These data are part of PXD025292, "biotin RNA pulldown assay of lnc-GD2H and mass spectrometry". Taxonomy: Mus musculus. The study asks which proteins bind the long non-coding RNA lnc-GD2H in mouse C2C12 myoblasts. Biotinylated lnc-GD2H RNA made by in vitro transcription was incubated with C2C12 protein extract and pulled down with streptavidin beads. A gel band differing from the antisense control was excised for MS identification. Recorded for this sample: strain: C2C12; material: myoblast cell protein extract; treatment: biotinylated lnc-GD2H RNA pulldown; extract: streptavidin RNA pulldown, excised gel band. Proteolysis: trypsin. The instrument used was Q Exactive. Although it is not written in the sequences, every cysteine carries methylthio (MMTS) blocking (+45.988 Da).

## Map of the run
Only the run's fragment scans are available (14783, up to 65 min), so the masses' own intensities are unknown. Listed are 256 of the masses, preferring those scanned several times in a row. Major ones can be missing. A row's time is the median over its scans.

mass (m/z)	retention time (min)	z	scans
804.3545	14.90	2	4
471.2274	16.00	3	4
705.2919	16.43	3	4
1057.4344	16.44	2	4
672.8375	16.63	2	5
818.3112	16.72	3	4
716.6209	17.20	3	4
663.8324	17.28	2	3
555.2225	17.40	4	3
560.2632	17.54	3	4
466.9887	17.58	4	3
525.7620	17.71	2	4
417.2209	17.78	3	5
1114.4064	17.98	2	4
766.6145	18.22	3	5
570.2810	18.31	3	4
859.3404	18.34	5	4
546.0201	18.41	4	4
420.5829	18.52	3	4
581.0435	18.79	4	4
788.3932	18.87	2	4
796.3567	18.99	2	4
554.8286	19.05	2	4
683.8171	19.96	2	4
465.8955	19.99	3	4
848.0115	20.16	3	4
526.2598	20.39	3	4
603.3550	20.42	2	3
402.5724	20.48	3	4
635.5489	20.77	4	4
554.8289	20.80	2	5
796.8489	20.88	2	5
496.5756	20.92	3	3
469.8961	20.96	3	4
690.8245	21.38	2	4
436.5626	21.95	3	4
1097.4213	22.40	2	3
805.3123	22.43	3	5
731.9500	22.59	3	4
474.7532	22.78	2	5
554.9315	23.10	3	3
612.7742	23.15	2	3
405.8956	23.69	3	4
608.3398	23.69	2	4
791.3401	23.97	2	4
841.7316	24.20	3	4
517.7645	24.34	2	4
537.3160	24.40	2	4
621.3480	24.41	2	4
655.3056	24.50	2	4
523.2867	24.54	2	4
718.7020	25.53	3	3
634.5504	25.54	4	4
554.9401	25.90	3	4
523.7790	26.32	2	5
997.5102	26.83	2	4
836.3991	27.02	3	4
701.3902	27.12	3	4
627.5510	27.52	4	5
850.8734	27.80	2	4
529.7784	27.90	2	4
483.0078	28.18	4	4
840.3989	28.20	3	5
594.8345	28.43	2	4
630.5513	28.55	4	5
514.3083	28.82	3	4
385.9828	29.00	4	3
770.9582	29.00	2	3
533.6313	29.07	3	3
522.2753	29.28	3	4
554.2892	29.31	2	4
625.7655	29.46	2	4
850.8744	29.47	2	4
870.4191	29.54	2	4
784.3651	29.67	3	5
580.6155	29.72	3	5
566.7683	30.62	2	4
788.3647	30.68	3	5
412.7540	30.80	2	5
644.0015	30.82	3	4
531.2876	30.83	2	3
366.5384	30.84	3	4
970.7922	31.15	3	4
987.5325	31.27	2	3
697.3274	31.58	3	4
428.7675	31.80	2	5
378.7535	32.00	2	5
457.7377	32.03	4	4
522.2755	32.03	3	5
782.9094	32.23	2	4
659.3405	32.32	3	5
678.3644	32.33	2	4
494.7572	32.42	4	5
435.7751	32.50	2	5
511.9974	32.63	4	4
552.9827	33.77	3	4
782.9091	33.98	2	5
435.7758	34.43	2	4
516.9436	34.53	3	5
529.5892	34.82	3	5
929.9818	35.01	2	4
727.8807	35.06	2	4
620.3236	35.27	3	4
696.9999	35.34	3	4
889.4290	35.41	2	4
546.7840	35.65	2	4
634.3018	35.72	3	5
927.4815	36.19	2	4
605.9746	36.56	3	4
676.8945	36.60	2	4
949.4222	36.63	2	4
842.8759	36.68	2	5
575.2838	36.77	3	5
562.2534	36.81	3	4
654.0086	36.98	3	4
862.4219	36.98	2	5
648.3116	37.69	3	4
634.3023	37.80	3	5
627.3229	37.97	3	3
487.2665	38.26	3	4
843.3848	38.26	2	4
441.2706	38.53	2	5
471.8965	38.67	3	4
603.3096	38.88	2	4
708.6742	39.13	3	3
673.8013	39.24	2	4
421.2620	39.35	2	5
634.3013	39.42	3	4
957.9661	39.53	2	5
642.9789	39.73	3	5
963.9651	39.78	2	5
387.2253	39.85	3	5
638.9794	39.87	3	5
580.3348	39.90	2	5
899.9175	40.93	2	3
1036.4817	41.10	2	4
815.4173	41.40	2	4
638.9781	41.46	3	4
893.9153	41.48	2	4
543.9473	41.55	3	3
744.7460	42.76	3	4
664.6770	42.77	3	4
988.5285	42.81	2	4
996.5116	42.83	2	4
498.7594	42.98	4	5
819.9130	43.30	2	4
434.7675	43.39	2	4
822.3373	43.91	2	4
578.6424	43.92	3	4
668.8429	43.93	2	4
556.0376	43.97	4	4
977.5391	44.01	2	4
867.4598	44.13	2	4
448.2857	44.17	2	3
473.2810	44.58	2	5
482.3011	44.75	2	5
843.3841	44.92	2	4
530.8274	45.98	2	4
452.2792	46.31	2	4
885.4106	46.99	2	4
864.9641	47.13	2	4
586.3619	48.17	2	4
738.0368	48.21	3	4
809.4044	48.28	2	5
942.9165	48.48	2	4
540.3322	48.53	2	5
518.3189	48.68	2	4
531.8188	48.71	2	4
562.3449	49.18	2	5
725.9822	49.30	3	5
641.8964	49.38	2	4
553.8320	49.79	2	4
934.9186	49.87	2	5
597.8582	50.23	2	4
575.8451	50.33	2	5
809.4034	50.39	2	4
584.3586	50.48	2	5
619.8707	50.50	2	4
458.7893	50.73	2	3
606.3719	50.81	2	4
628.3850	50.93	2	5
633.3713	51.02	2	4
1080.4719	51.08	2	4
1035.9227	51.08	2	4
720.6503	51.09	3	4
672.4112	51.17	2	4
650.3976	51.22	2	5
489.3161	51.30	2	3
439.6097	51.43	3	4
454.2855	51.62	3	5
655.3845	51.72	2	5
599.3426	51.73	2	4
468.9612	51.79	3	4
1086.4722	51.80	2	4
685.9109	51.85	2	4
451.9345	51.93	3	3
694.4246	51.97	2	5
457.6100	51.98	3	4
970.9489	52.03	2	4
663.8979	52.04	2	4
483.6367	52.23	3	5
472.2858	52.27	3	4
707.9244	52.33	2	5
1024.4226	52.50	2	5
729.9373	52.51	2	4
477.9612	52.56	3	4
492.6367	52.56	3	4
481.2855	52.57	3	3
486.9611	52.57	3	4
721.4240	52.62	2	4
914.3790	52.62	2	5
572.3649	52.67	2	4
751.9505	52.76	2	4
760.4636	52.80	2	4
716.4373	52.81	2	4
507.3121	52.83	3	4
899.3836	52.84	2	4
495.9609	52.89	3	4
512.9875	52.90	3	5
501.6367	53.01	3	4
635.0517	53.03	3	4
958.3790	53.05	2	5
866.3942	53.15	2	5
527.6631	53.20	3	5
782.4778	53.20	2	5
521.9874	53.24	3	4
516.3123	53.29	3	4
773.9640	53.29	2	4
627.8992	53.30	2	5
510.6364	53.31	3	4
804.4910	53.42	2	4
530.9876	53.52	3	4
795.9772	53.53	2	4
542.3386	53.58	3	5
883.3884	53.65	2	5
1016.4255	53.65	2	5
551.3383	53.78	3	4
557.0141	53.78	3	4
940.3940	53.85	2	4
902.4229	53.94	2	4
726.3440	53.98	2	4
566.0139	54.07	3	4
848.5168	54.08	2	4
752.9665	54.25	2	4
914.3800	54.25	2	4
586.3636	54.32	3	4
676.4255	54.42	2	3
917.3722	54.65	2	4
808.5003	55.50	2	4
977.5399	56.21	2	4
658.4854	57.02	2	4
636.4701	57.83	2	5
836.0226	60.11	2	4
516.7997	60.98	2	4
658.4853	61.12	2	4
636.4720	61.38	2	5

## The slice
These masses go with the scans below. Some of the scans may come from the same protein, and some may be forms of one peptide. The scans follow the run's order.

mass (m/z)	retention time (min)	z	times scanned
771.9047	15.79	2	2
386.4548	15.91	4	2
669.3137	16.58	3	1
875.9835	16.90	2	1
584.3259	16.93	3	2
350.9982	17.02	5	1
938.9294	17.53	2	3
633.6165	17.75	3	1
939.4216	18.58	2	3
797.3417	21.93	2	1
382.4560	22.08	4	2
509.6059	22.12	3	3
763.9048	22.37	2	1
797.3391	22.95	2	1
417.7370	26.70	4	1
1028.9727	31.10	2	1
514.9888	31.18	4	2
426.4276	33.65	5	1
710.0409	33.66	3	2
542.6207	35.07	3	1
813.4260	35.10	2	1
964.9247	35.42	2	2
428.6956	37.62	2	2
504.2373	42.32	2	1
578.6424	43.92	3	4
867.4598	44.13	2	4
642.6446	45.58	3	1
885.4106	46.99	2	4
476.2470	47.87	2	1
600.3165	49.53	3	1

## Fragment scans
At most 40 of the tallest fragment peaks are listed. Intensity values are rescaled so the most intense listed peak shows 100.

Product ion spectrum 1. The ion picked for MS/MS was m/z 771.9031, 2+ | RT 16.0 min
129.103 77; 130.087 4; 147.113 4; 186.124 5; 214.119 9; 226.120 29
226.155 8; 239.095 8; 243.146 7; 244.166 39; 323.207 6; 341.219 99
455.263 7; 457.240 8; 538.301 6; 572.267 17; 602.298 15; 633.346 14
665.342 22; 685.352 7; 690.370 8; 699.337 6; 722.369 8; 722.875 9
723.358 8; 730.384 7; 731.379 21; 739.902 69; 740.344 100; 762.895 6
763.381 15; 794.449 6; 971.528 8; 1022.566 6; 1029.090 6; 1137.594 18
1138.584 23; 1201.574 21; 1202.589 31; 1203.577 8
Fragment annotation: [(147.11, "y1"), (244.17, "y2"), (341.22, "y3"), (455.26, "y4"), (602.30, "y5"), (730.38, "y6"), (971.53, "y8"), (1201.57, "y10"), (665.34, "y11 2+"), (722.37, "y12 2+"), (214.12, "b2"), (457.24, "b4"), (572.27, "b5"), (685.35, "b6"), (1202.59, "b10"), (129.10, "y1-H2O"), (130.09, "y1-NH3"), (226.16, "y2-H2O"), (323.21, "y3-H2O"), (538.30, "y5-CH4SO"), (794.45, "y7-CH4SO"), (1022.57, "y9-CH4SO"), (1137.59, "y10-CH4SO"), (633.35, "y11-CH4SO 2+"), (690.37, "y12-CH4SO 2+"), (1138.58, "b10-CH4SO"), (186.12, "a2"), (739.90, "precursor-CH4SO 2+"), (762.90, "precursor-H2O 2+"), (763.38, "precursor-NH3 2+"), (243.15, "int. NK"), (722.88, "y12 2+ 13C")]
Likeliest peptide: VNKDDIQKM(+15.99)NPPK
How sure: confident, 99%
Next best: none found

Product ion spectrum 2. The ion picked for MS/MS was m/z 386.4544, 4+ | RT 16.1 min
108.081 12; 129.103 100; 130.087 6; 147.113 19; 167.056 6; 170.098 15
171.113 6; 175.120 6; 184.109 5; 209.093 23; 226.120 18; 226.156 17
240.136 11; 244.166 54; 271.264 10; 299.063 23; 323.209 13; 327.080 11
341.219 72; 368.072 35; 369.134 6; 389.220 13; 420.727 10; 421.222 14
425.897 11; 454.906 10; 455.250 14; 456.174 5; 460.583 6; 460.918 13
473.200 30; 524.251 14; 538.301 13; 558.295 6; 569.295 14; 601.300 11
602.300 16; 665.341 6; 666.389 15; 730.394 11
Same neutral mass as scan 1, in a different charge state and at about the same time. The peaks in common include that scan's y1, y2, y3, y5, y6 and y11 2+.
Fragment annotation: [(147.11, "y1"), (244.17, "y2"), (341.22, "y3"), (171.11, "y3 2+"), (602.30, "y5"), (730.39, "y6"), (601.30, "y10 2+"), (665.34, "y11 2+"), (129.10, "y1-H2O"), (130.09, "y1-NH3"), (226.16, "y2-H2O"), (323.21, "y3-H2O"), (538.30, "y5-CH4SO"), (473.20, "int. NKDD")]
Likeliest peptide: VNKDDIQKM(+15.99)NPPK
How sure: confident, 99%
Next best: none found

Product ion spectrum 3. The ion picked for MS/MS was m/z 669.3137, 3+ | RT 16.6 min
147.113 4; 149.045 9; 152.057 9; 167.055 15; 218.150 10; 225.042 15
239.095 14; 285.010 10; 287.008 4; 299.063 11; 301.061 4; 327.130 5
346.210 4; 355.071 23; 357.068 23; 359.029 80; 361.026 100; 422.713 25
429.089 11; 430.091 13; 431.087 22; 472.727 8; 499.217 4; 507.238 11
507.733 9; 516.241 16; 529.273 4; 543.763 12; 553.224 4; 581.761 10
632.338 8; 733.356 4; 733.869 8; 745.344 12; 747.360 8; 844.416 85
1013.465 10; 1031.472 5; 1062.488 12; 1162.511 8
Fragment annotation: [(147.11, "y1"), (346.21, "y3"), (632.34, "y6"), (747.36, "y7"), (844.42, "y8"), (422.71, "y8 2+"), (1062.49, "y10"), (529.27, "b4"), (745.34, "b6"), (472.73, "b8 2+"), (1031.47, "b9"), (516.24, "b9 2+"), (1162.51, "b10"), (581.76, "b10 2+"), (1013.47, "b9-H2O"), (507.24, "b9-H2O 2+"), (507.73, "b9-NH3 2+"), (327.13, "int. PDN"), (499.22, "int. PDNTA")]
Likeliest peptide: KERN(+0.98)TDQASMPDNTAAQK
How sure: probable, 95%
Next best: none found

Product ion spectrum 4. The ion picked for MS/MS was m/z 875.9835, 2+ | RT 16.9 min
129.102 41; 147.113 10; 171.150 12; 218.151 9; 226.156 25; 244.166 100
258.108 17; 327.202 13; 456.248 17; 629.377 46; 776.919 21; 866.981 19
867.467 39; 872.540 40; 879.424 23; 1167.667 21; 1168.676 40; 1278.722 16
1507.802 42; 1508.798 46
Fragment annotation: [(147.11, "y1"), (244.17, "y2"), (872.54, "y7"), (1167.67, "y10"), (776.92, "y13 2+"), (327.20, "b3"), (456.25, "b4"), (879.42, "b8"), (1507.80, "b13"), (129.10, "y1-H2O"), (226.16, "y2-H2O"), (171.15, "a2"), (866.98, "precursor-H2O 2+"), (867.47, "precursor-NH3 2+"), (258.11, "int. QE"), (629.38, "int. PKFQK"), (1508.80, "b13 13C")]
Likeliest peptide: VVQEQGTHPKFQKPK
How sure: confident, 99%
Next best: none found

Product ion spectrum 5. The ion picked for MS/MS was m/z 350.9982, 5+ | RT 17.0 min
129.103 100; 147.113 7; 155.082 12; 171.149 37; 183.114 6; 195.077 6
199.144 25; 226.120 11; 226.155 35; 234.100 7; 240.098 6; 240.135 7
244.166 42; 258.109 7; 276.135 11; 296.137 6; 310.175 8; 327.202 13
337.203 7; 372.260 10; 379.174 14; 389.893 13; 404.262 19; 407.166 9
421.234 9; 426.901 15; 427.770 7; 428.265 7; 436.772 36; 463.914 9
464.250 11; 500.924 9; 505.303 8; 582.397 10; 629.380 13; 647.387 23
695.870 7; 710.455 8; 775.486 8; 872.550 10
The same neutral mass as scan 4, in a different charge state and at about the same time. Shared peaks include scan 4's b3, y1 and y2.
Fragment annotation: [(147.11, "y1"), (244.17, "y2"), (372.26, "y3"), (647.39, "y5"), (775.49, "y6"), (436.77, "y7 2+"), (505.30, "y8 2+"), (337.20, "y8 3+"), (389.89, "y10 3+"), (199.14, "b2"), (327.20, "b3"), (129.10, "y1-H2O"), (226.16, "y2-H2O"), (428.27, "y7-NH3 2+"), (310.18, "b3-NH3"), (171.15, "a2"), (240.10, "int. QE-H2O"), (258.11, "int. QE"), (276.14, "int. FQ"), (296.14, "int. GTH"), (629.38, "int. PKFQK")]
Likeliest peptide: VVQEQGTHPKFQKPK
How sure: confident, 99%
Next best: none found

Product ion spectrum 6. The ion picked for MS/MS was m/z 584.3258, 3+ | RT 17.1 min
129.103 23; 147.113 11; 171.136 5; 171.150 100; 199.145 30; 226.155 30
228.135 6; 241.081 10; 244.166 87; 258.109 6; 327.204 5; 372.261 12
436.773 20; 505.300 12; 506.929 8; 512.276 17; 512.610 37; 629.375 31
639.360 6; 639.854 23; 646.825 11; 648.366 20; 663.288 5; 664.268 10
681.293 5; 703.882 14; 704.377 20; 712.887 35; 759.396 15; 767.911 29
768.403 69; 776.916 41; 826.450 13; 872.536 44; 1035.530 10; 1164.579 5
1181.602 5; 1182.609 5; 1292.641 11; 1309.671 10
The same neutral mass as scan 5, in a different charge state and at about the same time. Shared peaks include that scan's b2, b3, y1, y2, y3, y7 2+ and y8 2+.
Fragment annotation: [(147.11, "y1"), (244.17, "y2"), (372.26, "y3"), (872.54, "y7"), (436.77, "y7 2+"), (505.30, "y8 2+"), (648.37, "y11 2+"), (712.89, "y12 2+"), (776.92, "y13 2+"), (826.45, "y14 2+"), (199.15, "b2"), (327.20, "b3"), (129.10, "y1-H2O"), (226.16, "y2-H2O"), (639.36, "y11-H2O 2+"), (639.85, "y11-NH3 2+"), (703.88, "y12-H2O 2+"), (704.38, "y12-NH3 2+"), (767.91, "y13-H2O 2+"), (768.40, "y13-NH3 2+"), (171.15, "a2"), (228.14, "int. VQ"), (258.11, "int. QE"), (629.38, "int. PKFQK")]
Likeliest peptide: VVQEQGTHPKFQKPK
How sure: confident, 99%
Next best: none found

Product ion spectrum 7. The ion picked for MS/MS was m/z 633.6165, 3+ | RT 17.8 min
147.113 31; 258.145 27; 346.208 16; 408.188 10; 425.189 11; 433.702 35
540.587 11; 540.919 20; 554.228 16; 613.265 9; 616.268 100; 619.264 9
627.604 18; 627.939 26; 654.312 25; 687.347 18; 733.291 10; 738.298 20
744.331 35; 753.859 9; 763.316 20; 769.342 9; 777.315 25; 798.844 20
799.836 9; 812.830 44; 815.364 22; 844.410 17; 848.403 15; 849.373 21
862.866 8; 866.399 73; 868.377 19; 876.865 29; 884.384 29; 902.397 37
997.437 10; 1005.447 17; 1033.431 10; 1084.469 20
Fragment annotation: [(147.11, "y1"), (346.21, "y3"), (769.34, "y7"), (866.40, "y8"), (433.70, "y8 2+"), (997.44, "y9"), (1084.47, "y10"), (616.27, "b5"), (744.33, "b6"), (815.36, "b7"), (408.19, "b7 2+"), (902.40, "b8"), (1033.43, "b9"), (777.32, "b14 2+"), (812.83, "b15 2+"), (876.87, "b16 2+"), (258.15, "y2-NH3"), (849.37, "y8-NH3"), (425.19, "y8-NH3 2+"), (884.38, "b8-H2O"), (733.29, "b13-NH3 2+"), (1005.45, "a9"), (627.60, "precursor-H2O 3+"), (627.94, "precursor-NH3 3+")]
Likeliest peptide: ERNTDQASMPDNTAAQK with a sodium ion in place of a proton (+21.982 Da) (unlocalised)
How sure: probable, 90%
Next best: none found

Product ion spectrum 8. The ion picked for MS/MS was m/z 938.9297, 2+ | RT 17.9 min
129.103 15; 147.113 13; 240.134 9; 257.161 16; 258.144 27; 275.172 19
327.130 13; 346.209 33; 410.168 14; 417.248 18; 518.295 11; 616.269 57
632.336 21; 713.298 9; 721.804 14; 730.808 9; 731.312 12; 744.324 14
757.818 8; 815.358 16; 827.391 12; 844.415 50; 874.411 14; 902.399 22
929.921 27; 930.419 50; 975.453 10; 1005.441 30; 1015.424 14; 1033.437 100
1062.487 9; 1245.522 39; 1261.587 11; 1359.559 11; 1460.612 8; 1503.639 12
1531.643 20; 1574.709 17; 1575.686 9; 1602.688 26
Against scan 7, this peptide measures about 21.98 Da lighter. Shared peaks include that scan's b5, b6, b7, b8, b9, y1 and y3. Shifted by that mass: that scan's y8 to 844.42, y9 to 975.45, y10 to 1062.49.
Fragment annotation: [(147.11, "y1"), (275.17, "y2"), (346.21, "y3"), (417.25, "y4"), (518.30, "y5"), (632.34, "y6"), (844.42, "y8"), (975.45, "y9"), (1062.49, "y10"), (1261.59, "y12"), (874.41, "y16 2+"), (616.27, "b5"), (744.32, "b6"), (815.36, "b7"), (902.40, "b8"), (1033.44, "b9"), (1245.52, "b11"), (1359.56, "b12"), (1460.61, "b13"), (730.81, "b13 2+"), (1531.64, "b14"), (1602.69, "b15"), (129.10, "y1-H2O"), (257.16, "y2-H2O"), (258.14, "y2-NH3"), (827.39, "y8-NH3"), (1015.42, "b9-H2O"), (721.80, "b13-H2O 2+"), (757.82, "b14-NH3 2+"), (1005.44, "a9"), (929.92, "precursor-H2O 2+"), (930.42, "precursor-NH3 2+"), (327.13, "int. PDN"), (731.31, "b13 2+ 13C")]
Likeliest peptide: ERNTDQASMPDNTAAQK
How sure: confident, 99%
Next best: none found

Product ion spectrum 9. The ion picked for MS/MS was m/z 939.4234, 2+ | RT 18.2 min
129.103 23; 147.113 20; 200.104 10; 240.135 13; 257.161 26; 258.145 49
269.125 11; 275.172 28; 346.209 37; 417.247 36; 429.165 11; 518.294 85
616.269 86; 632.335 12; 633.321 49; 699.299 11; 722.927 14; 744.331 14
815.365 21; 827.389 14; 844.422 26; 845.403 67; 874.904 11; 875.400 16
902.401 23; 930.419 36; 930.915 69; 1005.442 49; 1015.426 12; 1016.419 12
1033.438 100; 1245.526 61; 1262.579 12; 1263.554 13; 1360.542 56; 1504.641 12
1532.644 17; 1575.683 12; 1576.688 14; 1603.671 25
Against scan 8, this peptide measures about 0.99 Da heavier. The peaks in common include that scan's b8, b9, b11, y1, y2, y3, y4 and y5. Moved by the same mass: scan 8's b12 to 1360.54, b14 to 1532.64, b15 to 1603.67, y6 to 633.32, y8 to 845.40.
Fragment annotation: [(147.11, "y1"), (275.17, "y2"), (346.21, "y3"), (417.25, "y4"), (518.29, "y5"), (633.32, "y6"), (845.40, "y8"), (1262.58, "y12"), (874.90, "y16 2+"), (616.27, "b5"), (744.33, "b6"), (815.37, "b7"), (902.40, "b8"), (1033.44, "b9"), (1245.53, "b11"), (1360.54, "b12"), (1532.64, "b14"), (1603.67, "b15"), (129.10, "y1-H2O"), (257.16, "y2-H2O"), (258.15, "y2-NH3"), (827.39, "y8-H2O"), (1575.68, "y15-NH3"), (269.13, "b2-NH3"), (1015.43, "b9-H2O"), (1016.42, "b9-NH3"), (1005.44, "a9"), (1504.64, "a14"), (930.42, "precursor-H2O 2+"), (930.92, "precursor-NH3 2+"), (200.10, "int. QA"), (429.17, "int. PDN(+0.98)T"), (875.40, "y16 2+ 13C"), (1576.69, "y15-NH3 13C")]
Likeliest peptide: ERNTDQASMPDN(+0.98)TAAQK
How sure: confident, 99%
Next best: none found

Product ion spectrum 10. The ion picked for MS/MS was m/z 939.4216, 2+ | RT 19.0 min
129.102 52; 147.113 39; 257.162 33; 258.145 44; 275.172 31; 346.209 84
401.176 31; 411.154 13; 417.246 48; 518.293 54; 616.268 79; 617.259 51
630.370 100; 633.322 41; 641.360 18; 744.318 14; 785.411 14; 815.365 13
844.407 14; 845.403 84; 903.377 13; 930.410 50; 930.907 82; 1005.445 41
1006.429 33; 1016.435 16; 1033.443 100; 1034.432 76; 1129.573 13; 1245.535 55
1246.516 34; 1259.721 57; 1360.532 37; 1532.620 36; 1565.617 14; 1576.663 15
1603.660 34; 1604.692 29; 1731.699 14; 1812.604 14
The same precursor as scan 9. Recurring here: that scan's b15, y1, y2, y3, y4, y5, y6 and y8.
Fragment annotation: [(147.11, "y1"), (275.17, "y2"), (346.21, "y3"), (417.25, "y4"), (518.29, "y5"), (633.32, "y6"), (845.40, "y8"), (616.27, "b5"), (744.32, "b6"), (815.37, "b7"), (1033.44, "b9"), (1245.54, "b11"), (1360.53, "b12"), (1532.62, "b14"), (1603.66, "b15"), (1731.70, "b16"), (129.10, "y1-H2O"), (257.16, "y2-H2O"), (258.15, "y2-NH3"), (1005.45, "a9"), (930.41, "precursor-H2O 2+"), (930.91, "precursor-NH3 2+")]
Likeliest peptide: ERNTDQASMPDN(+0.98)TAAQK
How sure: confident, 98%
Next best: none found

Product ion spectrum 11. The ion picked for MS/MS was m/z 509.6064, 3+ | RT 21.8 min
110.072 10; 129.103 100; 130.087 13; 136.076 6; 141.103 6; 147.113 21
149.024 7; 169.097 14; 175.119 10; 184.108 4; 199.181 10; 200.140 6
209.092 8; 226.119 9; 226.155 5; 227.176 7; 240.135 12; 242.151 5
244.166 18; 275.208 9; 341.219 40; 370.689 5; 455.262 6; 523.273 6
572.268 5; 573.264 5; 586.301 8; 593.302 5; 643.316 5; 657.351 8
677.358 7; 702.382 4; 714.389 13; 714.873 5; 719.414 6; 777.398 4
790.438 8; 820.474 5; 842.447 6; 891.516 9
Against scan 2, the neutral mass is about 15.99 Da lighter. Recurring here: scan 2's y1, y2 and y3. Shifted by that mass, divided by the ion's charge: scan 2's y5 to 586.30, y10 2+ to 593.30, y11 2+ to 657.35.
Fragment annotation: [(147.11, "y1"), (244.17, "y2"), (341.22, "y3"), (455.26, "y4"), (586.30, "y5"), (593.30, "y10 2+"), (657.35, "y11 2+"), (572.27, "b5"), (129.10, "y1-H2O"), (130.09, "y1-NH3"), (226.16, "y2-H2O")]
Likeliest peptide: VNKDDIQKMNPPK
How sure: confident, 99%
Next best: none found

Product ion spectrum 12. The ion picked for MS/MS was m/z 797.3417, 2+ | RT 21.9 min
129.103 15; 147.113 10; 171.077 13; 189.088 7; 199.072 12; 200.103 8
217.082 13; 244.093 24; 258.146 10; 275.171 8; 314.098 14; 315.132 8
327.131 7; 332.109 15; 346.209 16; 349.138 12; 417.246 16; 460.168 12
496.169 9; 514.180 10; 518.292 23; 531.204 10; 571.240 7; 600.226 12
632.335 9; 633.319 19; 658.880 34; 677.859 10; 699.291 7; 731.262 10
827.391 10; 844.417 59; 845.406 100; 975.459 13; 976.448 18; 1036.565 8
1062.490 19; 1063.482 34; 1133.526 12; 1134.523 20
Relative to scan 10, this peptide measures about 284.16 Da lighter. Shared peaks include scan 10's y1, y2, y3, y4, y5, y6 and y8. Shifted by that mass: that scan's b5 to 332.11 (b3 here), b6 to 460.17 (b4 here), b7 to 531.20 (b5 here).
Fragment annotation: [(147.11, "y1"), (275.17, "y2"), (346.21, "y3"), (417.25, "y4"), (518.29, "y5"), (633.32, "y6"), (845.41, "y8"), (976.45, "y9"), (1063.48, "y10"), (1134.52, "y11"), (217.08, "b2"), (332.11, "b3"), (460.17, "b4"), (531.20, "b5"), (129.10, "y1-H2O"), (258.15, "y2-NH3"), (827.39, "y8-H2O"), (199.07, "b2-H2O"), (314.10, "b3-H2O"), (514.18, "b5-NH3"), (600.23, "b6-H2O"), (731.26, "b7-H2O"), (189.09, "a2"), (200.10, "int. QA"), (244.09, "int. DQ"), (315.13, "int. DQA"), (571.24, "int. PDN(+0.98)TAA")]
Likeliest peptide: N(+0.98)TDQASMPDN(+0.98)TAAQK
How sure: probable, 90%
Next best: N(+0.98)TDQASMPDNTAAQK isolated at M+1, unlikely, 5%

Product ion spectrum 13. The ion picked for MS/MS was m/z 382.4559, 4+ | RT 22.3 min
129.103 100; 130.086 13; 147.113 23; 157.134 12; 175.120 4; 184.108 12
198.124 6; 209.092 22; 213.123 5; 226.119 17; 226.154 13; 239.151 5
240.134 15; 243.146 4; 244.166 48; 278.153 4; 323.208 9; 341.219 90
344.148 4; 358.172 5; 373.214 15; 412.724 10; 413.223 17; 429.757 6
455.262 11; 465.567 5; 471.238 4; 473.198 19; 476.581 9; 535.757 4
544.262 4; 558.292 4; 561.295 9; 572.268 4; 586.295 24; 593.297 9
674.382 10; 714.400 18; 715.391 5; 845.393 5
Same neutral mass as scan 11, in a different charge state. Recurring here: scan 11's b5, y1, y2, y3, y4, y5 and y10 2+.
Fragment annotation: [(147.11, "y1"), (244.17, "y2"), (341.22, "y3"), (455.26, "y4"), (586.30, "y5"), (714.40, "y6"), (593.30, "y10 2+"), (476.58, "y12 3+"), (572.27, "b5"), (129.10, "y1-H2O"), (130.09, "y1-NH3"), (226.15, "y2-H2O"), (323.21, "y3-H2O"), (413.22, "y7-NH3 2+"), (243.15, "int. NK"), (344.15, "int. DDI"), (358.17, "int. NKD"), (471.24, "int. KMNP"), (473.20, "int. NKDD")]
Likeliest peptide: VNKDDIQKMNPPK
How sure: confident, 99%
Next best: none found

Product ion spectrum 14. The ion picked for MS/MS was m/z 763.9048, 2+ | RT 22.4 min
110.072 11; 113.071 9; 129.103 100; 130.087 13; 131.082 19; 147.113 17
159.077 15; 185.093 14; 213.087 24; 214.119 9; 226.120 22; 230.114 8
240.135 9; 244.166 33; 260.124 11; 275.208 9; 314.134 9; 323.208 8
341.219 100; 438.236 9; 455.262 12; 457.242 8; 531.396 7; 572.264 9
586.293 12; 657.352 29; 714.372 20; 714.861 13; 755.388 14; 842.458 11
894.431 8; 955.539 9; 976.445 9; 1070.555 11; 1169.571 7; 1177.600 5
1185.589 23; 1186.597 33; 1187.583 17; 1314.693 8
The same neutral mass as scan 13, in a different charge state and at about the same time. Shared peaks include scan 13's b5, y1, y2, y3 and y4.
Fragment annotation: [(147.11, "y1"), (244.17, "y2"), (341.22, "y3"), (455.26, "y4"), (842.46, "y7"), (955.54, "y8"), (1070.56, "y9"), (1185.59, "y10"), (657.35, "y11 2+"), (714.37, "y12 2+"), (214.12, "b2"), (457.24, "b4"), (572.26, "b5"), (1186.60, "b10"), (129.10, "y1-H2O"), (130.09, "y1-NH3"), (323.21, "y3-H2O"), (438.24, "y4-NH3"), (1169.57, "b10-NH3"), (755.39, "precursor-NH3 2+")]
Likeliest peptide: VNKDDIQKMNPPK
How sure: confident, 99%
Next best: none found

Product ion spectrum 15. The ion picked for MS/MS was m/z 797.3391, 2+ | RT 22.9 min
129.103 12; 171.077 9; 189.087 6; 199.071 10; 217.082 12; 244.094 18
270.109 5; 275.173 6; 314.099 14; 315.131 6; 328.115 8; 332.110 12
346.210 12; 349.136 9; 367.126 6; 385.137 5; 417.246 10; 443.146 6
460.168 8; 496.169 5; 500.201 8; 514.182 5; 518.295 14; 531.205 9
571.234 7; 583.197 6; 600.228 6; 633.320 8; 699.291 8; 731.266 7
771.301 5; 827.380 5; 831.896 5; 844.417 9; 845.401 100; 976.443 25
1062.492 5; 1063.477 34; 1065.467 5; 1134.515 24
The same precursor as scan 12. Shared peaks include that scan's y3, y4, y5, y6, y8, y9, y10 and y11.
Fragment annotation: [(275.17, "y2"), (346.21, "y3"), (417.25, "y4"), (518.30, "y5"), (633.32, "y6"), (845.40, "y8"), (976.44, "y9"), (1063.48, "y10"), (1134.52, "y11"), (217.08, "b2"), (332.11, "b3"), (460.17, "b4"), (531.21, "b5"), (129.10, "y1-H2O"), (199.07, "b2-H2O"), (314.10, "b3-H2O"), (443.15, "b4-NH3"), (514.18, "b5-NH3"), (600.23, "b6-H2O"), (731.27, "b7-H2O"), (189.09, "a2"), (244.09, "int. DQ"), (315.13, "int. DQA"), (328.12, "int. PDN(+0.98)"), (500.20, "int. PDN(+0.98)TA"), (571.23, "int. PDN(+0.98)TAA")]
Likeliest peptide: N(+0.98)TDQASMPDN(+0.98)TAAQK
How sure: probable, 95%
Next best: none found

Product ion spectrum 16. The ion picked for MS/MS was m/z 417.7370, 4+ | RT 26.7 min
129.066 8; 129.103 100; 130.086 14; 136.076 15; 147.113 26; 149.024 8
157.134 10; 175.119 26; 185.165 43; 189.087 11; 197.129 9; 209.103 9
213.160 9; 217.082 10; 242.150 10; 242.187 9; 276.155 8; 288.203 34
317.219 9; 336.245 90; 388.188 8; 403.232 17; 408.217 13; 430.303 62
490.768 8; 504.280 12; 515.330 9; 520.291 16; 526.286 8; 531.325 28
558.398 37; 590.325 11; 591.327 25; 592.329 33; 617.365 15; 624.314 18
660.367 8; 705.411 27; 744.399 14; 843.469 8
Fragment annotation: [(147.11, "y1"), (744.40, "y7"), (843.47, "y8"), (490.77, "y9 2+"), (526.29, "y10 2+"), (213.16, "b2"), (504.28, "b4"), (617.37, "b5"), (129.10, "y1-H2O"), (130.09, "y1-NH3"), (185.17, "a2"), (136.08, "immonium Y")]
Likeliest peptide: VIQYLAHVASSHKSK
How sure: confident, 99%
Next best: none found

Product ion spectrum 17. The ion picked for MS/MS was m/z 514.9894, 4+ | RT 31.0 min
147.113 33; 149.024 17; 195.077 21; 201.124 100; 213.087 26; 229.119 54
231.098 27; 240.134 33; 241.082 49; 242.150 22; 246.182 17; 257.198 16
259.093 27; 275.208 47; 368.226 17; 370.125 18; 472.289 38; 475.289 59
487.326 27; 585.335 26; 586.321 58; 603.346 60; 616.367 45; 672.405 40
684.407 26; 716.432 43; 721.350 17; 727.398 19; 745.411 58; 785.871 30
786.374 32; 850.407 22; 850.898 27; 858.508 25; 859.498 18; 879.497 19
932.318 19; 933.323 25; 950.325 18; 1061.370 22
Fragment annotation: [(147.11, "y1"), (275.21, "y2"), (475.29, "y4"), (603.35, "y5"), (716.43, "y6"), (879.50, "y7"), (721.35, "y11 2+"), (785.87, "y12 2+"), (229.12, "b2"), (257.20, "y2-H2O"), (585.34, "y5-H2O"), (586.32, "y5-NH3"), (201.12, "a2"), (231.10, "int. EE-CO"), (241.08, "int. EE-H2O"), (242.15, "int. LQ"), (259.09, "int. EE"), (786.37, "y12 2+ 13C")]
Likeliest peptide: VEEEEERCQYLQAEKK
How sure: confident, 99%
Next best: none found

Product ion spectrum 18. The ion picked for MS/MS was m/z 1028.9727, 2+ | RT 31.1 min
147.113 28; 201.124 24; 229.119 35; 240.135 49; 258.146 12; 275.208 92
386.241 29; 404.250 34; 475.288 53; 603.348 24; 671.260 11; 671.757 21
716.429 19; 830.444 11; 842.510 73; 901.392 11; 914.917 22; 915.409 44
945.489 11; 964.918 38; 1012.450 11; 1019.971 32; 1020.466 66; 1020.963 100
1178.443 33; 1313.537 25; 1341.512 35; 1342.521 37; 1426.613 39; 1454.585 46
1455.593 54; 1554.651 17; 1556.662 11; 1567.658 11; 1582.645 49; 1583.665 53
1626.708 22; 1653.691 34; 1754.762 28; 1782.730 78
The same neutral mass as scan 17, at another charge and at about the same time. Recurring here: that scan's b2, y1, y2, y4, y5 and y6.
Fragment annotation: [(147.11, "y1"), (275.21, "y2"), (404.25, "y3"), (475.29, "y4"), (603.35, "y5"), (716.43, "y6"), (914.92, "y14 2+"), (229.12, "b2"), (901.39, "b7"), (1178.44, "b9"), (1341.51, "b10"), (671.26, "b10 2+"), (1454.59, "b11"), (1582.65, "b12"), (1653.69, "b13"), (1782.73, "b14"), (386.24, "y3-H2O"), (201.12, "a2"), (1554.65, "a12"), (1019.97, "precursor-H2O 2+"), (1020.47, "precursor-NH3 2+"), (240.14, "int. EK-H2O"), (258.15, "int. EK"), (1020.96, "precursor-NH3 2+ 13C"), (1342.52, "b10 13C"), (1455.59, "b11 13C")]
Likeliest peptide: VEEEEERCQYLQAEKK
How sure: confident, 99%
Next best: none found

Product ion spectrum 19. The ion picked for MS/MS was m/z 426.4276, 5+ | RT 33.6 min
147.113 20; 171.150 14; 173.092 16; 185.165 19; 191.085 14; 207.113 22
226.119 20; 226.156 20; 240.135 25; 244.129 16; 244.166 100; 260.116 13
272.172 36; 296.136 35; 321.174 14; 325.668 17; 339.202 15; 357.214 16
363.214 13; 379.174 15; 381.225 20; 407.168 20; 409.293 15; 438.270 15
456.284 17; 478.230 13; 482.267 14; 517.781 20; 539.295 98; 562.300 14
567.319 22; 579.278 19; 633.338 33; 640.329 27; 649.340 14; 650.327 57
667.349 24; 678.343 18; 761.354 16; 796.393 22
Fragment annotation: [(147.11, "y1"), (244.17, "y2"), (381.23, "y3"), (482.27, "y4"), (539.30, "y5"), (667.35, "y6"), (796.39, "y7"), (173.09, "b2"), (226.16, "y2-H2O"), (363.21, "y3-H2O"), (649.34, "y6-H2O"), (325.67, "y6-NH3 2+"), (244.13, "int. DK"), (296.14, "int. GTH"), (339.20, "int. VEK-H2O"), (357.21, "int. VEK"), (456.28, "int. VEKV"), (478.23, "int. DKSF")]
Likeliest peptide: ATDKSFVEKVVQEQGTHPK
How sure: confident, 99%
Next best: none found

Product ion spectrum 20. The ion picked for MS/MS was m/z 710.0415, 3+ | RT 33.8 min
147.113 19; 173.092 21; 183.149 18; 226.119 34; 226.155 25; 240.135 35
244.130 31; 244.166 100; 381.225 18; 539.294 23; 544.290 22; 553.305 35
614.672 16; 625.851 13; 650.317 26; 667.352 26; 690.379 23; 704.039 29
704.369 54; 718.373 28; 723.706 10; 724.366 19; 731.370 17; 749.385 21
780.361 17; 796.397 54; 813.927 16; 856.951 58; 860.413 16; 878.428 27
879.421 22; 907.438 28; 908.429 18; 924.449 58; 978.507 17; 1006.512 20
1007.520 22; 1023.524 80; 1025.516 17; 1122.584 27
The same neutral mass as scan 19, in a different charge state and at about the same time. Recurring here: scan 19's b2, y1, y2, y3, y5, y6 and y7.
Fragment annotation: [(147.11, "y1"), (244.17, "y2"), (381.23, "y3"), (539.29, "y5"), (667.35, "y6"), (796.40, "y7"), (924.45, "y8"), (1023.52, "y9"), (1122.58, "y10"), (625.85, "y11 2+"), (856.95, "y15 2+"), (978.51, "y17 2+"), (173.09, "b2"), (650.32, "b6"), (749.39, "b7"), (878.43, "b8"), (1006.51, "b9"), (553.31, "b10 2+"), (226.16, "y2-H2O"), (907.44, "y8-NH3"), (860.41, "b8-H2O"), (544.29, "b10-H2O 2+"), (704.04, "precursor-H2O 3+"), (704.37, "precursor-NH3 3+"), (244.13, "int. DK"), (1007.52, "b9 13C")]
Likeliest peptide: ATDKSFVEKVVQEQGTHPK
How sure: confident, 99%
Next best: none found

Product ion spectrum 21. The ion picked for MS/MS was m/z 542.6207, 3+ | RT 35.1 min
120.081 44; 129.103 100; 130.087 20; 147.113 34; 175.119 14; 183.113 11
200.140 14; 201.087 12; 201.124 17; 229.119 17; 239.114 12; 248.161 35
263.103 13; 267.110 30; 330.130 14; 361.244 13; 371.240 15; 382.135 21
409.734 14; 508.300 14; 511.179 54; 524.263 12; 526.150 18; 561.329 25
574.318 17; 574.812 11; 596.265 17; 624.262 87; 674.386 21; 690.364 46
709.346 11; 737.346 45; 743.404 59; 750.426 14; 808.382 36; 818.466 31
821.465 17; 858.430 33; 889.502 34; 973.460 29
Fragment annotation: [(147.11, "y1"), (248.16, "y2"), (361.24, "y3"), (561.33, "y5"), (690.36, "y6"), (818.47, "y7"), (409.73, "y7 2+"), (889.50, "y8"), (267.11, "b2"), (382.14, "b3"), (511.18, "b4"), (624.26, "b5"), (737.35, "b6"), (808.38, "b7"), (129.10, "y1-H2O"), (130.09, "y1-NH3"), (524.26, "b9-H2O 2+"), (239.11, "a2"), (596.27, "a5"), (200.14, "int. AK"), (201.09, "int. EA"), (330.13, "int. EAE")]
Likeliest peptide: HEDELLAKEAELTK
How sure: confident, 99%
Next best: none found

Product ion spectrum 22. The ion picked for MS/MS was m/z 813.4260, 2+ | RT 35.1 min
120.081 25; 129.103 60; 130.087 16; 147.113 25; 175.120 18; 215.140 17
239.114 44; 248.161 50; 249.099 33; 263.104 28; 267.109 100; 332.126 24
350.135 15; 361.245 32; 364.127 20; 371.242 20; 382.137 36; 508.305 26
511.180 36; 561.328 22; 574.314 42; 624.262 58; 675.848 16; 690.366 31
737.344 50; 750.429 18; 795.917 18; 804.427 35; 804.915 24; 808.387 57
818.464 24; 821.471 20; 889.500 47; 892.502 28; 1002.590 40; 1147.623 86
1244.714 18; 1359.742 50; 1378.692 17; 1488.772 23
Same neutral mass as scan 21, at another charge and at about the same time. The peaks in common include scan 21's b7, y1, y2, y3, y5, y6, y7 and y8.
Fragment annotation: [(147.11, "y1"), (248.16, "y2"), (361.25, "y3"), (561.33, "y5"), (690.37, "y6"), (818.46, "y7"), (889.50, "y8"), (1002.59, "y9"), (1244.71, "y11"), (1359.74, "y12"), (1488.77, "y13"), (267.11, "b2"), (382.14, "b3"), (511.18, "b4"), (624.26, "b5"), (737.34, "b6"), (808.39, "b7"), (1378.69, "b12"), (129.10, "y1-H2O"), (130.09, "y1-NH3"), (249.10, "b2-H2O"), (364.13, "b3-H2O"), (239.11, "a2"), (804.43, "precursor-H2O 2+"), (804.92, "precursor-NH3 2+"), (215.14, "int. LT")]
Likeliest peptide: HEDELLAKEAELTK
How sure: confident, 99%
Next best: none found

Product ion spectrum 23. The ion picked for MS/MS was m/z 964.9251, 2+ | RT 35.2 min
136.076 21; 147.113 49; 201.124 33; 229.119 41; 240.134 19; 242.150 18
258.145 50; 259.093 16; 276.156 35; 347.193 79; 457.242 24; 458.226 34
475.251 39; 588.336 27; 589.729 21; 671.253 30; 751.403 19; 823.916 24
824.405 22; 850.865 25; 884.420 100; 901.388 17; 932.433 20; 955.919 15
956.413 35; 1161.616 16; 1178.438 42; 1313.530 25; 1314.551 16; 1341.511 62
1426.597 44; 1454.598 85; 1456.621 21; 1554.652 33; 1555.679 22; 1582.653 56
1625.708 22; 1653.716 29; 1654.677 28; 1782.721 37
Against scan 17, the neutral mass is about 128.09 Da lighter. Recurring here: scan 17's b2 and y1. Moved by the same mass: scan 17's y4 to 347.19 (y3 here), y5 to 475.25 (y4 here), y6 to 588.34 (y5 here), y7 to 751.40 (y6 here).
Fragment annotation: [(147.11, "y1"), (276.16, "y2"), (347.19, "y3"), (475.25, "y4"), (588.34, "y5"), (751.40, "y6"), (850.87, "y13 2+"), (229.12, "b2"), (901.39, "b7"), (1178.44, "b9"), (589.73, "b9 2+"), (1341.51, "b10"), (671.25, "b10 2+"), (1454.60, "b11"), (1582.65, "b12"), (1782.72, "b14"), (258.15, "y2-H2O"), (457.24, "y4-H2O"), (458.23, "y4-NH3"), (1554.65, "y12-NH3"), (201.12, "a2"), (1426.60, "a11"), (955.92, "precursor-H2O 2+"), (956.41, "precursor-NH3 2+"), (242.15, "int. LQ"), (259.09, "int. EE"), (136.08, "immonium Y")]
Likeliest peptide: VEEEEERCQYLQAEK
How sure: confident, 99%
Next best: none found

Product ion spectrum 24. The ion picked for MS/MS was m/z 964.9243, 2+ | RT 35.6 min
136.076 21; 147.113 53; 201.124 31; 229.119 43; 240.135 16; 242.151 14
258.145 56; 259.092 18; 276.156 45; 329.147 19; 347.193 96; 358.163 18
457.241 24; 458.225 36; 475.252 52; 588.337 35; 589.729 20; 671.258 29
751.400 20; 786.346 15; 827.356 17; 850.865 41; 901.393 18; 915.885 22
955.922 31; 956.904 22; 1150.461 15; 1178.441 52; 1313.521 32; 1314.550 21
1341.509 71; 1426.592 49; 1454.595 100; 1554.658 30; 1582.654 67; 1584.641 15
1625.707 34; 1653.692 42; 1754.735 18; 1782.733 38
Same precursor as scan 23 and at about the same time. Recurring here: that scan's b14, y1, y2, y3, y4, y5, y6 and y13 2+.
Fragment annotation: [(147.11, "y1"), (276.16, "y2"), (347.19, "y3"), (475.25, "y4"), (588.34, "y5"), (751.40, "y6"), (786.35, "y12 2+"), (850.87, "y13 2+"), (229.12, "b2"), (358.16, "b3"), (901.39, "b7"), (1178.44, "b9"), (589.73, "b9 2+"), (1341.51, "b10"), (671.26, "b10 2+"), (1454.60, "b11"), (1582.65, "b12"), (1653.69, "b13"), (827.36, "b13 2+"), (1782.73, "b14"), (258.15, "y2-H2O"), (457.24, "y4-H2O"), (458.23, "y4-NH3"), (1554.66, "y12-NH3"), (201.12, "a2"), (1313.52, "a10"), (1426.59, "a11"), (1625.71, "a13"), (1754.74, "a14"), (955.92, "precursor-H2O 2+"), (242.15, "int. LQ"), (259.09, "int. EE"), (329.15, "int. QAE"), (136.08, "immonium Y")]
Likeliest peptide: VEEEEERCQYLQAEK
How sure: confident, 99%
Next best: none found

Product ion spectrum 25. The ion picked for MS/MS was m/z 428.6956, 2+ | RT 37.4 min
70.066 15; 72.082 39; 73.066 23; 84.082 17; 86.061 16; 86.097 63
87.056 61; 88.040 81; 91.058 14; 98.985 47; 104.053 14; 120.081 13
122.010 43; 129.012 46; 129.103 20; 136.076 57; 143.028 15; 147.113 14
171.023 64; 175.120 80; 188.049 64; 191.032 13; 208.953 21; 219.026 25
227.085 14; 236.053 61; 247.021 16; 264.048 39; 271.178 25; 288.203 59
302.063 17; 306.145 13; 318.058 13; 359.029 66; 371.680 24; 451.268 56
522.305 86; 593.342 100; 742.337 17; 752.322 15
Fragment annotation: [(175.12, "y1"), (288.20, "y2"), (451.27, "y3"), (522.31, "y4"), (593.34, "y5"), (742.34, "y6"), (264.05, "b2"), (271.18, "y2-NH3"), (247.02, "b2-NH3"), (318.06, "b3-NH3"), (87.06, "a1"), (236.05, "a2"), (306.15, "int. AAY"), (86.10, "immonium L/I"), (136.08, "immonium Y")]
Likeliest peptide: NCAAYLR
How sure: confident, 99%
Next best: none found

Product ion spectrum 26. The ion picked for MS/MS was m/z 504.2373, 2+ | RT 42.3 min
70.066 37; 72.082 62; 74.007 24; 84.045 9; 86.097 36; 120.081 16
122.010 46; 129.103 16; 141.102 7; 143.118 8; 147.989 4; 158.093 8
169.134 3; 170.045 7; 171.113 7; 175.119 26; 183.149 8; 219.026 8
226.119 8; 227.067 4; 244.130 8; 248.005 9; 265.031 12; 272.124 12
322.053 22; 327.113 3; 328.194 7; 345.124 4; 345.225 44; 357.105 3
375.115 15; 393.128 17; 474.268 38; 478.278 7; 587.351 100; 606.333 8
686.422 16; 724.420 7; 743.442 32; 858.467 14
Fragment annotation: [(175.12, "y1"), (345.23, "y3"), (474.27, "y4"), (587.35, "y5"), (686.42, "y6"), (743.44, "y7"), (858.47, "y8"), (265.03, "b2"), (322.05, "b3"), (158.09, "y1-NH3"), (248.01, "b2-NH3"), (122.01, "a1"), (143.12, "int. GI-CO"), (171.11, "int. GI"), (272.12, "int. N(+0.98)GV"), (72.08, "immonium V"), (84.05, "immonium E-H2O"), (86.10, "immonium L/I")]
Likeliest peptide: CN(+0.98)GVLEGIR
How sure: confident, 99%
Next best: none found

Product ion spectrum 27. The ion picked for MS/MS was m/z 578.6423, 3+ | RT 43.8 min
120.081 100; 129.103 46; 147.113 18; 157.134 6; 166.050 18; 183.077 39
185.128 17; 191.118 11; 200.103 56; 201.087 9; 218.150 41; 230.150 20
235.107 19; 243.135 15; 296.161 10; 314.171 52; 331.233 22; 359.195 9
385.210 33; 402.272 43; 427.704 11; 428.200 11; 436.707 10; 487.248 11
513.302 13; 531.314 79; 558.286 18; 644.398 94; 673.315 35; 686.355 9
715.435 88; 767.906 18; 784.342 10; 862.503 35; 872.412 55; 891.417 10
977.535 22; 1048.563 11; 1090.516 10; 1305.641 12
Fragment annotation: [(147.11, "y1"), (218.15, "y2"), (331.23, "y3"), (402.27, "y4"), (531.31, "y5"), (644.40, "y6"), (715.44, "y7"), (862.50, "y8"), (977.54, "y9"), (1048.56, "y10"), (767.91, "y14 2+"), (200.10, "b2"), (558.29, "b5"), (686.36, "b6"), (872.41, "b8"), (436.71, "b8 2+"), (1090.52, "b10"), (129.10, "y1-H2O"), (513.30, "y5-H2O"), (183.08, "b2-NH3"), (427.70, "b8-H2O 2+"), (428.20, "b8-NH3 2+"), (157.13, "int. AI-CO"), (185.13, "int. AI"), (201.09, "int. EA"), (230.15, "int. TK"), (243.14, "int. IE"), (296.16, "int. AIE-H2O"), (314.17, "int. AIE"), (359.20, "int. TKE"), (385.21, "int. AIEA"), (487.25, "int. QTKE"), (120.08, "immonium F")]
Likeliest peptide: AQTKEQADFAIEALAK
How sure: possible, 50%
Next best: AQTKEQADFALEALAK, possible, 50%

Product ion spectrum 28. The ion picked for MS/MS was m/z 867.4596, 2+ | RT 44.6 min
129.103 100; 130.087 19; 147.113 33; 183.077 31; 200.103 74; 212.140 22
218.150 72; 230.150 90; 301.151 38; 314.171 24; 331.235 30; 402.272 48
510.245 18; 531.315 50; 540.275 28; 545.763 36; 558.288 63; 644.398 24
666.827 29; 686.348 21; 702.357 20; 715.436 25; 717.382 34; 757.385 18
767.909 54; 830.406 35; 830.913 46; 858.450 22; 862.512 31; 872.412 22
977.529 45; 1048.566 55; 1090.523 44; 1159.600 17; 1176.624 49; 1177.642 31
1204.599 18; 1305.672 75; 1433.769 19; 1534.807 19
Fragment annotation: [(147.11, "y1"), (218.15, "y2"), (331.24, "y3"), (402.27, "y4"), (531.32, "y5"), (644.40, "y6"), (715.44, "y7"), (862.51, "y8"), (977.53, "y9"), (1048.57, "y10"), (1176.62, "y11"), (1305.67, "y12"), (1433.77, "y13"), (717.38, "y13 2+"), (1534.81, "y14"), (767.91, "y14 2+"), (200.10, "b2"), (301.15, "b3"), (558.29, "b5"), (686.35, "b6"), (757.39, "b7"), (872.41, "b8"), (510.25, "b9 2+"), (1090.52, "b10"), (545.76, "b10 2+"), (666.83, "b12 2+"), (129.10, "y1-H2O"), (130.09, "y1-NH3"), (1159.60, "y11-NH3"), (183.08, "b2-NH3"), (540.28, "b5-H2O"), (858.45, "precursor-H2O 2+"), (212.14, "int. TK-H2O"), (230.15, "int. TK"), (314.17, "int. AIE")]
Likeliest peptide: AQTKEQADFAIEALAK
How sure: possible, 50%
Next best: AQTKEQADFALEALAK, possible, 50%

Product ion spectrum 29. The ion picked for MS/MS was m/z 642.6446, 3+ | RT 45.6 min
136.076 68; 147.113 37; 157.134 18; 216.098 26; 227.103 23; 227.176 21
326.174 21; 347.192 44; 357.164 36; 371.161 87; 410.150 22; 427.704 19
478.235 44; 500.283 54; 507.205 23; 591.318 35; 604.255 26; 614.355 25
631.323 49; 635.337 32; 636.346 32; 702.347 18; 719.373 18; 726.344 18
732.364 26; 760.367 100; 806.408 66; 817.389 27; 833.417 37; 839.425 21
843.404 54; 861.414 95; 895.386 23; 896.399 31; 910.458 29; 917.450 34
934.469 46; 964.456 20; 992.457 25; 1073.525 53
Fragment annotation: [(147.11, "y1"), (347.19, "y3"), (478.24, "y4"), (591.32, "y5"), (719.37, "y6"), (806.41, "y7"), (934.47, "y8"), (500.28, "b4"), (631.32, "b5"), (760.37, "b6"), (861.41, "b7"), (992.46, "b8"), (702.35, "y6-NH3"), (843.40, "b7-H2O"), (833.42, "a7"), (964.46, "a8"), (216.10, "int. QS")]
Likeliest peptide: RLTEMETMQSQLMAEK
How sure: confident, 99%
Next best: none found

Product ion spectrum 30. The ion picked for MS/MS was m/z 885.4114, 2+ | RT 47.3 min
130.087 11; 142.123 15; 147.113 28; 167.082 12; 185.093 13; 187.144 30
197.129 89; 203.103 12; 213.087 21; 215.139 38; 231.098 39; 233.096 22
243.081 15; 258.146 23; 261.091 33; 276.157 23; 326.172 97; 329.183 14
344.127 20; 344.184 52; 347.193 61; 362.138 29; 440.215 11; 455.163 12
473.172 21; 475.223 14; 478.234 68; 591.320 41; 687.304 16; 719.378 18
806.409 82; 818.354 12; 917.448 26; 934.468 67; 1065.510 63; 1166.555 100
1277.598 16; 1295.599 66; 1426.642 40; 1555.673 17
Compared with scan 29, the neutral mass is about 156.10 Da lighter. Shared peaks include scan 29's y1, y3, y4, y5, y6, y7 and y8. Moved by the same mass: that scan's b4 to 344.18 (b3 here), b5 to 475.22 (b4 here).
Fragment annotation: [(147.11, "y1"), (276.16, "y2"), (347.19, "y3"), (478.23, "y4"), (591.32, "y5"), (719.38, "y6"), (806.41, "y7"), (934.47, "y8"), (1065.51, "y9"), (1166.56, "y10"), (1295.60, "y11"), (1426.64, "y12"), (1555.67, "y13"), (215.14, "b2"), (344.18, "b3"), (475.22, "b4"), (130.09, "y1-NH3"), (258.15, "y2-H2O"), (329.18, "y3-H2O"), (917.45, "y8-NH3"), (1277.60, "y11-H2O"), (197.13, "b2-H2O"), (326.17, "b3-H2O"), (687.30, "b6-H2O"), (187.14, "a2"), (203.10, "int. TE-CO"), (213.09, "int. TE-H2O"), (231.10, "int. TE"), (233.10, "int. TM"), (243.08, "int. EM-H2O"), (261.09, "int. EM"), (344.13, "int. TEM-H2O"), (362.14, "int. TEM")]
Likeliest peptide: LTEMETMQSQLMAEK
How sure: confident, 99%
Next best: none found

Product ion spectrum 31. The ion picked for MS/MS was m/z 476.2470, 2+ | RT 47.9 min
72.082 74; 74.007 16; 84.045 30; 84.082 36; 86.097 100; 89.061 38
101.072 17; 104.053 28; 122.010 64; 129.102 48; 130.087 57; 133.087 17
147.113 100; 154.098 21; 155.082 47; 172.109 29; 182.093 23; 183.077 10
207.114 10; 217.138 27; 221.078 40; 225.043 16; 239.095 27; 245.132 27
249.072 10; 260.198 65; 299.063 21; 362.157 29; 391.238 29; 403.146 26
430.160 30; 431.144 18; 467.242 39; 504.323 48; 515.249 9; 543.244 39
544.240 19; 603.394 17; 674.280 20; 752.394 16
Fragment annotation: [(147.11, "y1"), (260.20, "y2"), (391.24, "y3"), (504.32, "y4"), (603.39, "y5"), (752.39, "y6"), (129.10, "y1-H2O"), (130.09, "y1-NH3"), (182.09, "b2-H2O"), (183.08, "b2-NH3"), (430.16, "b4-H2O"), (431.14, "b4-NH3"), (543.24, "b5-H2O"), (674.28, "b6-H2O"), (101.07, "a1"), (172.11, "a2"), (467.24, "precursor-H2O 2+"), (217.14, "int. LM-CO"), (221.08, "int. CV-CO"), (245.13, "int. LM"), (249.07, "int. CV"), (362.16, "int. CVL"), (72.08, "immonium V"), (84.05, "immonium Q-NH3"), (84.08, "immonium K-NH3"), (86.10, "immonium L/I"), (104.05, "immonium M")]
Likeliest peptide: QACVLMIK
How sure: confident, 99%
Next best: none found

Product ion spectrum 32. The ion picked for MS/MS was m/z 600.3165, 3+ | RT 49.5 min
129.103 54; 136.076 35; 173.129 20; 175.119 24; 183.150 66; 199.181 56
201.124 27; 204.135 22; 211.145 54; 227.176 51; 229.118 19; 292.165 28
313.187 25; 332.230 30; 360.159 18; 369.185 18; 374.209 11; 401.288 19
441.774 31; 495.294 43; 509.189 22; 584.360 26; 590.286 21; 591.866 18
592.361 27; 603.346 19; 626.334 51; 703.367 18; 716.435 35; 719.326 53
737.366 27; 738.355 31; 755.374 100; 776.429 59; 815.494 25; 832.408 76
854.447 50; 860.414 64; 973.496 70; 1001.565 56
Fragment annotation: [(204.14, "y2"), (332.23, "y3"), (495.29, "y4"), (626.33, "y5"), (755.37, "y6"), (854.45, "y7"), (738.36, "y12 2+"), (211.15, "b2"), (703.37, "b6"), (832.41, "b7"), (129.10, "y1-H2O"), (737.37, "y6-H2O"), (369.19, "y6-H2O 2+"), (183.15, "a2"), (201.12, "int. VE-CO"), (229.12, "int. VE"), (292.17, "int. YK"), (360.16, "int. VEM"), (374.21, "int. PIY"), (509.19, "int. YSEE"), (590.29, "int. PIYSE"), (719.33, "int. PIYSEE"), (136.08, "immonium Y")]
Likeliest peptide: LPIYSEEIVEMYKGK
How sure: confident, 99%
Next best: none found

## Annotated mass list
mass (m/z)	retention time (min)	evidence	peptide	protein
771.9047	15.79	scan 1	VNKDDIQKM(+15.99)NPPK	Myh9 (or a close relative)
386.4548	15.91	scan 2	VNKDDIQKM(+15.99)NPPK	Myh9 (or a close relative)
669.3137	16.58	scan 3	KERN(+0.98)TDQASMPDNTAAQK	Myh9 (or a close relative)
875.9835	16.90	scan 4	VVQEQGTHPKFQKPK	Myh9
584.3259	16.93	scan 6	VVQEQGTHPKFQKPK	Myh9
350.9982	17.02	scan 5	VVQEQGTHPKFQKPK	Myh9
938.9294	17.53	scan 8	ERNTDQASMPDNTAAQK	Myh9 (or a close relative)
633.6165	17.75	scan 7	ERNTDQASMPDNTAAQK + a sodium ion in place of a proton (+21.982 Da) (site open)	Myh9 (or a close relative)
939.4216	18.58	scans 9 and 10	ERNTDQASMPDN(+0.98)TAAQK	Myh9 (or a close relative)
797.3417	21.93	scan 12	N(+0.98)TDQASMPDN(+0.98)TAAQK	Myh9 (or a close relative)
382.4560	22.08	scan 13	VNKDDIQKMNPPK	Myh9 (or a close relative)
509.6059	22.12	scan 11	VNKDDIQKMNPPK	Myh9 (or a close relative)
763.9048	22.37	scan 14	VNKDDIQKMNPPK	Myh9 (or a close relative)
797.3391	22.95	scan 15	N(+0.98)TDQASMPDN(+0.98)TAAQK	Myh9 (or a close relative)
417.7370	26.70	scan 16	VIQYLAHVASSHKSK	Myh9
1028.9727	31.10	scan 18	VEEEEERCQYLQAEKK	Myh9
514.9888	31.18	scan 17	VEEEEERCQYLQAEKK	Myh9
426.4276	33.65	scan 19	ATDKSFVEKVVQEQGTHPK	Myh9
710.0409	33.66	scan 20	ATDKSFVEKVVQEQGTHPK	Myh9
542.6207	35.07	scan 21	HEDELLAKEAELTK	Myh9
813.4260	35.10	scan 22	HEDELLAKEAELTK	Myh9
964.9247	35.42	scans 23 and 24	VEEEEERCQYLQAEK	Myh9
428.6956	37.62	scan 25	NCAAYLR	Myh9
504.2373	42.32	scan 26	CN(+0.98)GVLEGIR	Myh9 (or a close relative)
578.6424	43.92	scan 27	AQTKEQADFAIEALAK (I or L uncertain)	Myh9 (or a close relative)
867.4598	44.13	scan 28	AQTKEQADFAIEALAK (I or L uncertain)	Myh9 (or a close relative)
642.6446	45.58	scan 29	RLTEMETMQSQLMAEK	Myh9
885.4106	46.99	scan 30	LTEMETMQSQLMAEK	Myh9
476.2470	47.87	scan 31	QACVLMIK	Myh9
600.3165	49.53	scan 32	LPIYSEEIVEMYKGK	Myh9

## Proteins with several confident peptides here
- Scans 1, 2, 3, 4, 5, 6, 7, 8, 9, 10, 11, 12, 13, 14, 15, 16, 17, 18, 19, 20, 21, 22, 23, 24, 25, 26, 27, 28, 29, 30, 31 and 32: 17 peptides of Myosin-9 (Myh9, Q8VDD5). These scans cover residues 67-79, 127-141, 187-201, 356-373, 404-419, 537-560, 694-702, 738-745, 815-821, 843-856, 867-882 and 924-939 of its 1960 residues. 6 of the peptides could also come from a close relative.